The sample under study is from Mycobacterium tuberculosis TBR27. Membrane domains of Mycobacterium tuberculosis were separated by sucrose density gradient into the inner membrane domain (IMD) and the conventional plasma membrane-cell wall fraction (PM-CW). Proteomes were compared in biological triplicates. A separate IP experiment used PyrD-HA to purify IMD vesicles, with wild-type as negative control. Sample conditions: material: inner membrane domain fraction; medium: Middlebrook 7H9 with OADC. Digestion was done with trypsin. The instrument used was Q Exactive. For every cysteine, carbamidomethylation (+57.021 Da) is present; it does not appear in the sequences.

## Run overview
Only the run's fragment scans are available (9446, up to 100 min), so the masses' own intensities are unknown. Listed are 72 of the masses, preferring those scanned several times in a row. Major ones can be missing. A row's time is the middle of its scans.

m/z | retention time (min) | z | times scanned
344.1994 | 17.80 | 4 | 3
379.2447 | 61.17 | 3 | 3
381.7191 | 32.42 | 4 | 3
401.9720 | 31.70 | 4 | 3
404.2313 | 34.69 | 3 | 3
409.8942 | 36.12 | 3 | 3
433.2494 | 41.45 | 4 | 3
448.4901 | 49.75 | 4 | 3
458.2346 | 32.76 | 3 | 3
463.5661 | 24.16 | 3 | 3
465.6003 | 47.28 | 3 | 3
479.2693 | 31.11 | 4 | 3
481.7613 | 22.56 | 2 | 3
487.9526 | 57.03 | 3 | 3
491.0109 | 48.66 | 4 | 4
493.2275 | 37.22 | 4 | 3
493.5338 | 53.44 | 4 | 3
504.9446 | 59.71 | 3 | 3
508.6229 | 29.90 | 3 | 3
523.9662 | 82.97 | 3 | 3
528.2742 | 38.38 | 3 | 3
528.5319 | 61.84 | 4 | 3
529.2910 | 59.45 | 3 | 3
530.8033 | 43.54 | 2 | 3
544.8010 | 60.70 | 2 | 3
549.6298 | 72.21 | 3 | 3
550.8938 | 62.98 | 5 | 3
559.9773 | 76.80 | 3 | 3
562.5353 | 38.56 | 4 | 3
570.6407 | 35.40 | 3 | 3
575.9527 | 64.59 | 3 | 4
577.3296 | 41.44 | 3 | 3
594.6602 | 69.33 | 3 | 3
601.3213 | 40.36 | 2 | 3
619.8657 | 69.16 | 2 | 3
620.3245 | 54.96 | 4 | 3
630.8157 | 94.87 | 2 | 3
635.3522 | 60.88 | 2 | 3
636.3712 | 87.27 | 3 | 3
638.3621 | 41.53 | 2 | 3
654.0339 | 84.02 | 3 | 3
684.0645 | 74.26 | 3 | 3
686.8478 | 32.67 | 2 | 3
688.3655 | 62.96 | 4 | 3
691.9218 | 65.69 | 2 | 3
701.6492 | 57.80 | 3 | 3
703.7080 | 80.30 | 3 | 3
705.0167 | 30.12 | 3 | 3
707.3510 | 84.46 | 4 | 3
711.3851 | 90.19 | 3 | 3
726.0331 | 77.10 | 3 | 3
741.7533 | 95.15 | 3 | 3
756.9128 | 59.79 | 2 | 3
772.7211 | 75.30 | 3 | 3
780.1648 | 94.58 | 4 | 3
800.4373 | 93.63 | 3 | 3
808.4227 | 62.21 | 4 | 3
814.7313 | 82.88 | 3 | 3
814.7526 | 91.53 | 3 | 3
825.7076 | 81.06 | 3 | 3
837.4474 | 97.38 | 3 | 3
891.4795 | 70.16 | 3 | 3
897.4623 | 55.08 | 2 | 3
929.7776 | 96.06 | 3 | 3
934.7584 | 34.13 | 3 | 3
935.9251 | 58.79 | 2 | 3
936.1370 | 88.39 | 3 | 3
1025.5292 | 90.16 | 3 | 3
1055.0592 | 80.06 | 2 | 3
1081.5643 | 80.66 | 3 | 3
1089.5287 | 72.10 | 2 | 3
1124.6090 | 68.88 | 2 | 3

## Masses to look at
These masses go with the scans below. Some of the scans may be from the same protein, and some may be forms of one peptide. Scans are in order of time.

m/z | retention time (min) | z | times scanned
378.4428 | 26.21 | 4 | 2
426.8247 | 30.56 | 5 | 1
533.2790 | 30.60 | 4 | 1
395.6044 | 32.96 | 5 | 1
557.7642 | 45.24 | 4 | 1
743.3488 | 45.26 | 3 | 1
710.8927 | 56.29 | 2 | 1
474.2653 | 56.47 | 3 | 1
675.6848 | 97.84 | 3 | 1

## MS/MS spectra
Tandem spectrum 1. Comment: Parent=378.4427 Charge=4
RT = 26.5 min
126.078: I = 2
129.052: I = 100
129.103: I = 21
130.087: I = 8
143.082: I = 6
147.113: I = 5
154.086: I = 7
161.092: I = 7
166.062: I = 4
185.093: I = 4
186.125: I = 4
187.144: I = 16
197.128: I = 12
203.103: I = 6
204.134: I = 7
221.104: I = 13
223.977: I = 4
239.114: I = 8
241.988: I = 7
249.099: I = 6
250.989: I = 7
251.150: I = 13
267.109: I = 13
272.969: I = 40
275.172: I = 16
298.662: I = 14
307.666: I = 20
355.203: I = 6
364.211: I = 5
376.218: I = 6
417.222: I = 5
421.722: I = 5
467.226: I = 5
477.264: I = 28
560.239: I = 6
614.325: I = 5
Best match: STEHTIDIHTTAGK
Posterior probability: 0.99
Assigned peaks:
* 147.113 = y1
* 204.134 = y2
* 275.172 = y3
* 376.218 = y4
* 477.264 = y5
* 614.325 = y6
* 307.666 = y6^2
* 364.211 = y7^2
* 421.722 = y8^2
* 129.103 = y1-18
* 130.087 = y1-17
* 186.125 = y2-18
* 298.662 = y6-18^2
* 355.203 = y7-18^2
* 161.092 = a2
* 467.226 = int. HTID

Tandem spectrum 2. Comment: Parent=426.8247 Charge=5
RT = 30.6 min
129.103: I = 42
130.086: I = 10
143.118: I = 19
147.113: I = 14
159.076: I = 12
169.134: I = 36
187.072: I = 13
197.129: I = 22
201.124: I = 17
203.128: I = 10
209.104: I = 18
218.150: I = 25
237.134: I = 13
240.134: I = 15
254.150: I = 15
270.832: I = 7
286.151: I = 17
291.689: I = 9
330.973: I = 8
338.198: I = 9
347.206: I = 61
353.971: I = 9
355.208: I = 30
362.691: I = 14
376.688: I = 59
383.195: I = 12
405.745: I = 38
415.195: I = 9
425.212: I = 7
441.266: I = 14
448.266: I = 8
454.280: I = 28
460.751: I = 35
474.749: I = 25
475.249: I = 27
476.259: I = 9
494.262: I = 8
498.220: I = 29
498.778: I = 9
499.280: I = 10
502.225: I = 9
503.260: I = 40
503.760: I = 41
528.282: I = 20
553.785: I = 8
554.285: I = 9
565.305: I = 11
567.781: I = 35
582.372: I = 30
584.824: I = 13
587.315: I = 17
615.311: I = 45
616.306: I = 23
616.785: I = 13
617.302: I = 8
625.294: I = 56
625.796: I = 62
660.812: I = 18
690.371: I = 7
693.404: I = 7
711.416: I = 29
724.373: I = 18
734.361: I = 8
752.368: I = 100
Best match: REESLHPVGEDAVEKVHAK
Posterior probability: 0.99
Assigned peaks:
* 147.113 = y1
* 218.150 = y2
* 355.208 = y3
* 454.280 = y4
* 582.372 = y5
* 291.689 = y5^2
* 711.416 = y6
* 405.745 = y7^2
* 270.832 = y7^3
* 441.266 = y8^2
* 498.778 = y9^2
* 286.151 = b2
* 415.195 = b3
* 502.225 = b4
* 615.311 = b5
* 752.368 = b6
* 376.688 = b6^2
* 425.212 = b7^2
* 474.749 = b8^2
* 503.260 = b9^2
* 567.781 = b10^2
* 625.294 = b11^2
* 660.812 = b12^2
* 129.103 = y1-18
* 130.086 = y1-17
* 201.124 = y2-17
* 693.404 = y6-18
* 347.206 = y6-18^2
* 734.361 = b6-18
* 616.785 = b11-17^2
* 587.315 = a5
* 724.373 = a6
* 159.076 = int. GE-28
* 169.134 = int. PV-28
* 187.072 = int. GE
* 197.129 = int. PV
* 209.104 = int. HA
* 237.134 = int. VH
* 254.150 = int. PVG
* 383.195 = int. PVGE
* 498.220 = int. PVGED
* 475.249 = b8^2 iso1
* 499.280 = y9^2 iso1
* 503.760 = b9^2 iso1
* 616.306 = b5 iso1
* 617.302 = b5 iso2
* 625.796 = b11^2 iso1

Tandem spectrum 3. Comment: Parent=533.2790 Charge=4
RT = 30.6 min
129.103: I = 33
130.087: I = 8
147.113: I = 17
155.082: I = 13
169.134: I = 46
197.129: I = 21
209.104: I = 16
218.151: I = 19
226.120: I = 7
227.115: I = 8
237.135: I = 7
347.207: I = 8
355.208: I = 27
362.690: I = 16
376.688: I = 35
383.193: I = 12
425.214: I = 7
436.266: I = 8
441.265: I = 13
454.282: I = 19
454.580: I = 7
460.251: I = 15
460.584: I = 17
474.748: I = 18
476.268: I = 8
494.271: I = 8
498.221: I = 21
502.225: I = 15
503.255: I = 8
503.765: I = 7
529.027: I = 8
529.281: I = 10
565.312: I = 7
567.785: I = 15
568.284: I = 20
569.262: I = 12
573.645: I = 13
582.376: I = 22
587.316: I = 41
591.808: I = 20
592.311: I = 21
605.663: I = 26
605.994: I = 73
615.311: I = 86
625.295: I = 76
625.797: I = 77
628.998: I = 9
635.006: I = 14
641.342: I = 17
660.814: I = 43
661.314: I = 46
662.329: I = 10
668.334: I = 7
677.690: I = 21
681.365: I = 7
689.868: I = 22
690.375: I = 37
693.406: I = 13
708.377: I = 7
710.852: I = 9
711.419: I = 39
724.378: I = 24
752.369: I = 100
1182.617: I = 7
Same neutral mass as scan 2, at another charge and at about the same time. Recurring here: that scan's b12^2, y1, y2, y3, y4, y5, y6 and y8^2.
Best match: REESLHPVGEDAVEKVHAK
Posterior probability: 0.99
Assigned peaks:
* 147.113 = y1
* 218.151 = y2
* 355.208 = y3
* 454.282 = y4
* 582.376 = y5
* 711.419 = y6
* 441.265 = y8^2
* 1182.617 = y11
* 591.808 = y11^2
* 641.342 = y12^2
* 689.868 = y13^2
* 460.251 = y13^3
* 502.225 = b4
* 615.311 = b5
* 752.369 = b6
* 376.688 = b6^2
* 425.214 = b7^2
* 474.748 = b8^2
* 503.255 = b9^2
* 567.785 = b10^2
* 625.295 = b11^2
* 660.814 = b12^2
* 129.103 = y1-18
* 130.087 = y1-17
* 436.266 = y4-18
* 693.406 = y6-18
* 347.207 = y6-18^2
* 681.365 = y13-17^2
* 587.316 = a5
* 724.378 = a6
* 529.027 = p-17^4
* 169.134 = int. PV-28
* 197.129 = int. PV
* 209.104 = int. HA
* 237.135 = int. VH
* 383.193 = int. PVGE
* 494.271 = int. EKVH
* 498.221 = int. PVGED
* 569.262 = int. PVGEDA
* 460.584 = y13^3 iso1
* 503.765 = b9^2 iso1
* 529.281 = p-17^4 iso1
* 568.284 = b10^2 iso1
* 592.311 = y11^2 iso1
* 625.797 = b11^2 iso1
* 661.314 = b12^2 iso1
* 690.375 = y13^2 iso1

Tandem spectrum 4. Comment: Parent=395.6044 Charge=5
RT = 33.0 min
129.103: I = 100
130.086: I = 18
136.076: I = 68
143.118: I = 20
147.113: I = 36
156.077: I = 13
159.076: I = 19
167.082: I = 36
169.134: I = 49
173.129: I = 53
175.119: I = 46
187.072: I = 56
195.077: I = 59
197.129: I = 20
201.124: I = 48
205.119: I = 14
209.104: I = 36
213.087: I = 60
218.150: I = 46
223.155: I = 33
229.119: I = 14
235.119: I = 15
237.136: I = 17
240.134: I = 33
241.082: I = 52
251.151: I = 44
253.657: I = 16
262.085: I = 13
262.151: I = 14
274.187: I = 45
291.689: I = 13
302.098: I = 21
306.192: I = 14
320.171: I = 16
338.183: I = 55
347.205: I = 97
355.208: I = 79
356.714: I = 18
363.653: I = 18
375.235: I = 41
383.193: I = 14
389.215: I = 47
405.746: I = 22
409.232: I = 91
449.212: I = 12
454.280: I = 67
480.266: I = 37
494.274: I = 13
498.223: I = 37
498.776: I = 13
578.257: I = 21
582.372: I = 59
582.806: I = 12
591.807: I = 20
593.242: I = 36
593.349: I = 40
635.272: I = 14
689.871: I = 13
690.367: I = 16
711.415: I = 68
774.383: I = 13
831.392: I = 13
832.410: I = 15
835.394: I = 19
Relative to scan 3, the neutral mass is about 156.10 Da lighter. The peaks in common include that scan's y1, y2, y3, y4, y5, y6, y11^2 and y13^2.
Best match: EESLHPVGEDAVEKVHAK
Posterior probability: 0.99
Assigned peaks:
* 147.113 = y1
* 218.150 = y2
* 355.208 = y3
* 454.280 = y4
* 582.372 = y5
* 291.689 = y5^2
* 711.415 = y6
* 405.746 = y7^2
* 498.776 = y9^2
* 591.807 = y11^2
* 689.871 = y13^2
* 129.103 = y1-18
* 130.086 = y1-17
* 201.124 = y2-17
* 338.183 = y3-17
* 347.205 = y6-18^2
* 582.806 = y11-18^2
* 241.082 = b2-18
* 578.257 = b5-18
* 774.383 = b7-18
* 831.392 = b8-18
* 302.098 = int. GED
* 383.193 = int. PVGE
* 494.274 = int. EKVH
* 498.223 = int. PVGED
* 690.367 = y13^2 iso1

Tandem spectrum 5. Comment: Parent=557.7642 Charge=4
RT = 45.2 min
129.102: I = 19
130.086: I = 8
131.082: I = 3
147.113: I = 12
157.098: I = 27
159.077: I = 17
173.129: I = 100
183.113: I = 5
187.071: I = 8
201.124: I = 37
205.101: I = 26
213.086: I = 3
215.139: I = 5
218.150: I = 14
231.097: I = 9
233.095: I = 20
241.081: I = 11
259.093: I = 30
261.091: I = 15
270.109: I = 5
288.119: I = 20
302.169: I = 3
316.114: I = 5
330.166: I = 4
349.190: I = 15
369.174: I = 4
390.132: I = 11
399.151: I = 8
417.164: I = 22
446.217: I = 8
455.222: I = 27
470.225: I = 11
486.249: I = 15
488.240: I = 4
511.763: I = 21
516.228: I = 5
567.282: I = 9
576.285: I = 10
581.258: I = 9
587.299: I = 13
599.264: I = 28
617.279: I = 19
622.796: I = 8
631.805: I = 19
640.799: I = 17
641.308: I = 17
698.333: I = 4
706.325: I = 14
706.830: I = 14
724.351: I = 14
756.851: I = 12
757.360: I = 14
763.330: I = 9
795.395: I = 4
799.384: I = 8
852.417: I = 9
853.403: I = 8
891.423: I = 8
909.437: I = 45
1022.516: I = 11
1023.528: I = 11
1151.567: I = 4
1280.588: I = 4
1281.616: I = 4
Best match: TVTGEEVTMEELGGAHTHMAK
Posterior probability: 0.99
Assigned peaks:
* 147.113 = y1
* 218.150 = y2
* 349.190 = y3
* 486.249 = y4
* 587.299 = y5
* 724.351 = y6
* 795.395 = y7
* 852.417 = y8
* 909.437 = y9
* 455.222 = y9^2
* 1022.516 = y10
* 511.763 = y10^2
* 1151.567 = y11
* 576.285 = y11^2
* 640.799 = y12^2
* 706.325 = y13^2
* 756.851 = y14^2
* 201.124 = b2
* 302.169 = b3
* 488.240 = b5
* 617.279 = b6
* 129.102 = y1-18
* 130.086 = y1-17
* 891.423 = y9-18
* 446.217 = y9-18^2
* 567.282 = y11-18^2
* 631.805 = y12-18^2
* 183.113 = b2-18
* 470.225 = b5-18
* 599.264 = b6-18
* 698.333 = b7-18
* 799.384 = b8-18
* 173.129 = a2
* 131.082 = int. TG-28
* 159.077 = int. TG
* 187.071 = int. GE
* 205.101 = int. TM-28
* 231.097 = int. EE-28
* 233.095 = int. TM
* 241.081 = int. EE-18
* 259.093 = int. EE
* 261.091 = int. ME
* 270.109 = int. TGE-18
* 288.119 = int. TGE
* 316.114 = int. GEE
* 330.166 = int. EVT
* 390.132 = int. MEE
* 417.164 = int. TGEE
* 641.308 = y12^2 iso1
* 706.830 = y13^2 iso1
* 757.360 = y14^2 iso1
* 1023.528 = y10 iso1

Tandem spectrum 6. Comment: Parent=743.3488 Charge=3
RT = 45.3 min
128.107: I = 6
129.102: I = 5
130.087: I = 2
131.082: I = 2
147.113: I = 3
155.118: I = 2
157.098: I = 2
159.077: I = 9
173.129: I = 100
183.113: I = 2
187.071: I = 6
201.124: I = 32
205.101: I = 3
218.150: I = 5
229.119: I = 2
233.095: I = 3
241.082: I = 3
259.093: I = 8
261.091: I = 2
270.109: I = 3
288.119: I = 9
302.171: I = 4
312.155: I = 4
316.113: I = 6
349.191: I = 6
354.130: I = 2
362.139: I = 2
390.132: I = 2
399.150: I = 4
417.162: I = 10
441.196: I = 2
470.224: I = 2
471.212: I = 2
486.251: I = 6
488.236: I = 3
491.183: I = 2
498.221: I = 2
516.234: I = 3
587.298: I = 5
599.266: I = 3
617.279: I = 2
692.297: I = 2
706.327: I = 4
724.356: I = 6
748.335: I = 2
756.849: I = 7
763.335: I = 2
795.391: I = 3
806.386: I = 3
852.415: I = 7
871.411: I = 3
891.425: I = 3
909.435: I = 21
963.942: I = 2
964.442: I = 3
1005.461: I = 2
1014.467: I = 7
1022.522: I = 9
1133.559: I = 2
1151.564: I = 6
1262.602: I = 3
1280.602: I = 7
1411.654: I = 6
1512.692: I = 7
The same neutral mass as scan 5, in a different charge state and at about the same time. The peaks in common include scan 5's y6, y7, y8, y9, y10, y11, y13^2 and y14^2.
Best match: TVTGEEVTMEELGGAHTHMAK
Posterior probability: 0.99
Assigned peaks:
* 147.113 = y1
* 218.150 = y2
* 349.191 = y3
* 486.251 = y4
* 587.298 = y5
* 724.356 = y6
* 795.391 = y7
* 852.415 = y8
* 909.435 = y9
* 1022.522 = y10
* 1151.564 = y11
* 1280.602 = y12
* 1411.654 = y13
* 706.327 = y13^2
* 1512.692 = y14
* 756.849 = y14^2
* 806.386 = y15^2
* 963.942 = y18^2
* 1014.467 = y19^2
* 201.124 = b2
* 302.171 = b3
* 488.236 = b5
* 617.279 = b6
* 129.102 = y1-18
* 130.087 = y1-17
* 891.425 = y9-18
* 1133.559 = y11-18
* 1262.602 = y12-18
* 748.335 = y14-17^2
* 183.113 = b2-18
* 470.224 = b5-18
* 599.266 = b6-18
* 173.129 = a2
* 131.082 = int. TG-28
* 159.077 = int. TG
* 187.071 = int. GE
* 205.101 = int. TM-28
* 229.119 = int. EV
* 233.095 = int. TM
* 241.082 = int. EE-18
* 259.093 = int. EE
* 261.091 = int. ME
* 270.109 = int. TGE-18
* 288.119 = int. TGE
* 316.113 = int. GEE
* 362.139 = int. TME
* 390.132 = int. MEE
* 417.162 = int. TGEE
* 441.196 = int. THMA
* 491.183 = int. TMEE
* 964.442 = y18^2 iso1

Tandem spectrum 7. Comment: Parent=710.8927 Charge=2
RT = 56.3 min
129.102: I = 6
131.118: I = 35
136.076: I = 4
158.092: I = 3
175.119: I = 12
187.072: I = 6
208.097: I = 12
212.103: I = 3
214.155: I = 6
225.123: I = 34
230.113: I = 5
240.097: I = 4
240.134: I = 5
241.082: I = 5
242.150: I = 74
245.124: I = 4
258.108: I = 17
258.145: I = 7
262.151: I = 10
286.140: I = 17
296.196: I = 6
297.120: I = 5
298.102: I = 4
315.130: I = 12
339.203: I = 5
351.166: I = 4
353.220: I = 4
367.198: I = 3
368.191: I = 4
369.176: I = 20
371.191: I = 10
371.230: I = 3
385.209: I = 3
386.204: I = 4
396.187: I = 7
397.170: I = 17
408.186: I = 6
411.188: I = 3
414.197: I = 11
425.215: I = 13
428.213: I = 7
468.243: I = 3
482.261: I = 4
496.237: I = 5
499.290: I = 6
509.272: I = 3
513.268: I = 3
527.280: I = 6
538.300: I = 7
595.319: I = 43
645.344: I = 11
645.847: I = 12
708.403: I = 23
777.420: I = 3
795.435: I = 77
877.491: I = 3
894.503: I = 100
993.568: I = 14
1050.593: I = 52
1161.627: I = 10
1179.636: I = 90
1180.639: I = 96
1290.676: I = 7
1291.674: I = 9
Best match: IQEGVVSLGLYSR
Posterior probability: 0.99
Assigned peaks:
* 175.119 = y1
* 262.151 = y2
* 425.215 = y3
* 538.300 = y4
* 595.319 = y5
* 708.403 = y6
* 795.435 = y7
* 894.503 = y8
* 993.568 = y9
* 1050.593 = y10
* 1179.636 = y11
* 242.150 = b2
* 371.191 = b3
* 428.213 = b4
* 527.280 = b5
* 158.092 = y1-17
* 245.124 = y2-17
* 408.186 = y3-17
* 777.420 = y7-18
* 1161.627 = y11-18
* 1290.676 = y12-17
* 645.344 = y12-18^2
* 225.123 = b2-17
* 411.188 = b4-17
* 509.272 = b5-18
* 214.155 = a2
* 499.290 = a5
* 187.072 = int. EG
* 230.113 = int. QE-28
* 240.097 = int. QE-18
* 240.134 = int. SLG-18
* 258.108 = int. QE
* 258.145 = int. SLG
* 286.140 = int. EGV
* 297.120 = int. QEG-18
* 315.130 = int. QEG
* 371.230 = int. SLGL
* 385.209 = int. EGVV
* 414.197 = int. QEGV
* 136.076 = Y immonium
* 645.847 = y12-18^2 iso1
* 1180.639 = y11 iso1
* 1291.674 = y12-17 iso1

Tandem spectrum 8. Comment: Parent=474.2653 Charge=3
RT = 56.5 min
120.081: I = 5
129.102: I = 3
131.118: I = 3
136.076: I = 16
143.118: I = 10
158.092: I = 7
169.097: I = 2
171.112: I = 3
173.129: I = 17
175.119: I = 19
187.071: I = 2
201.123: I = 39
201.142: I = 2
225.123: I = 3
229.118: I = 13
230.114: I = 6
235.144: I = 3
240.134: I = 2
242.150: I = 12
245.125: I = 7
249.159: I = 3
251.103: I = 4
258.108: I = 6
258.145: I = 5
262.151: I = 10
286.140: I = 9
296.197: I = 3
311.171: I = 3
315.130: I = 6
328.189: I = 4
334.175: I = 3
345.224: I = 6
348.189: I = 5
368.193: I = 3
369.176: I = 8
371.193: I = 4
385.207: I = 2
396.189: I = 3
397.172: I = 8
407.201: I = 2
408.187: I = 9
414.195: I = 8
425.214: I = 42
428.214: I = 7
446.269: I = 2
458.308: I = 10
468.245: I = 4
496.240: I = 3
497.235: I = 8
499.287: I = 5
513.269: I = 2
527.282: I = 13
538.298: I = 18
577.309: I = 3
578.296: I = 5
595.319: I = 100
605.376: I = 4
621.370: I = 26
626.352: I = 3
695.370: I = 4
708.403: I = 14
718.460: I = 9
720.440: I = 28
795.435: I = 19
Same neutral mass as scan 7, at another charge and at about the same time. The peaks in common include scan 7's b5, y1, y2, y3, y4, y5, y6 and y7.
Best match: IQEGVVSLGLYSR
Posterior probability: 0.99
Assigned peaks:
* 175.119 = y1
* 262.151 = y2
* 425.214 = y3
* 538.298 = y4
* 595.319 = y5
* 708.403 = y6
* 795.435 = y7
* 242.150 = b2
* 371.193 = b3
* 428.214 = b4
* 527.282 = b5
* 626.352 = b6
* 158.092 = y1-17
* 245.125 = y2-17
* 407.201 = y3-18
* 408.187 = y3-17
* 577.309 = y5-18
* 578.296 = y5-17
* 225.123 = b2-17
* 695.370 = b7-18
* 499.287 = a5
* 143.118 = int. LG-28
* 171.112 = int. LG
* 173.129 = int. SL-28
* 187.071 = int. EG
* 201.123 = int. SL
* 230.114 = int. QE-28
* 240.134 = int. SLG-18
* 251.103 = int. YS
* 258.108 = int. QE
* 258.145 = int. SLG
* 286.140 = int. EGV
* 315.130 = int. QEG
* 334.175 = int. GLY
* 385.207 = int. EGVV
* 414.195 = int. QEGV
* 136.076 = Y immonium

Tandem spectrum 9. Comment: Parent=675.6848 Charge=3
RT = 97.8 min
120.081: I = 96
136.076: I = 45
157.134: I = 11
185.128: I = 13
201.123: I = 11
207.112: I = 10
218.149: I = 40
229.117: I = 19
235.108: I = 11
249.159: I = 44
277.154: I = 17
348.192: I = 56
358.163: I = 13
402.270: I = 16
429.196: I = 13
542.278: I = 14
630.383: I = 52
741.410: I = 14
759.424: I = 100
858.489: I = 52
Best match: IYALLDEDSFVELDALAK
Posterior probability: 0.90
Assigned peaks:
* 218.149 = y2
* 402.270 = y4
* 630.383 = y6
* 759.424 = y7
* 858.489 = y8
* 277.154 = b2
* 348.192 = b3
* 201.123 = y2-17
* 741.410 = y7-18
* 249.159 = a2
* 157.134 = int. AL-28
* 185.128 = int. AL
* 207.112 = int. YA-28
* 229.117 = int. LD
* 235.108 = int. YA
* 358.163 = int. LDE
* 429.196 = int. ELDA
* 120.081 = F immonium
* 136.076 = Y immonium

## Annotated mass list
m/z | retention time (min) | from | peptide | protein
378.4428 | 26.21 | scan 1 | STEHTIDIHTTAGK | accD5
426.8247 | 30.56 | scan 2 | REESLHPVGEDAVEKVHAK | accD5
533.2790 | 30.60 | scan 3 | REESLHPVGEDAVEKVHAK | accD5
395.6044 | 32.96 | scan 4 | EESLHPVGEDAVEKVHAK | accD5
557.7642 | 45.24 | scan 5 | TVTGEEVTMEELGGAHTHMAK | accD5
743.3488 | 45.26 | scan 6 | TVTGEEVTMEELGGAHTHMAK | accD5
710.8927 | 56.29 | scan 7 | IQEGVVSLGLYSR | accD5
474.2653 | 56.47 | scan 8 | IQEGVVSLGLYSR | accD5
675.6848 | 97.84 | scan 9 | IYALLDEDSFVELDALAK | accD5

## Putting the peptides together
- Scans 1, 2, 3, 4, 5, 6, 7, 8 and 9: 6 peptides of Biotin-dependent acetyl-/propionyl-coenzyme A carboxylase beta5 subunit (accD5, P9WQH7). These scans cover residues 15-28, 36-54, 63-80, 157-169 and 224-244 of its 548 residues.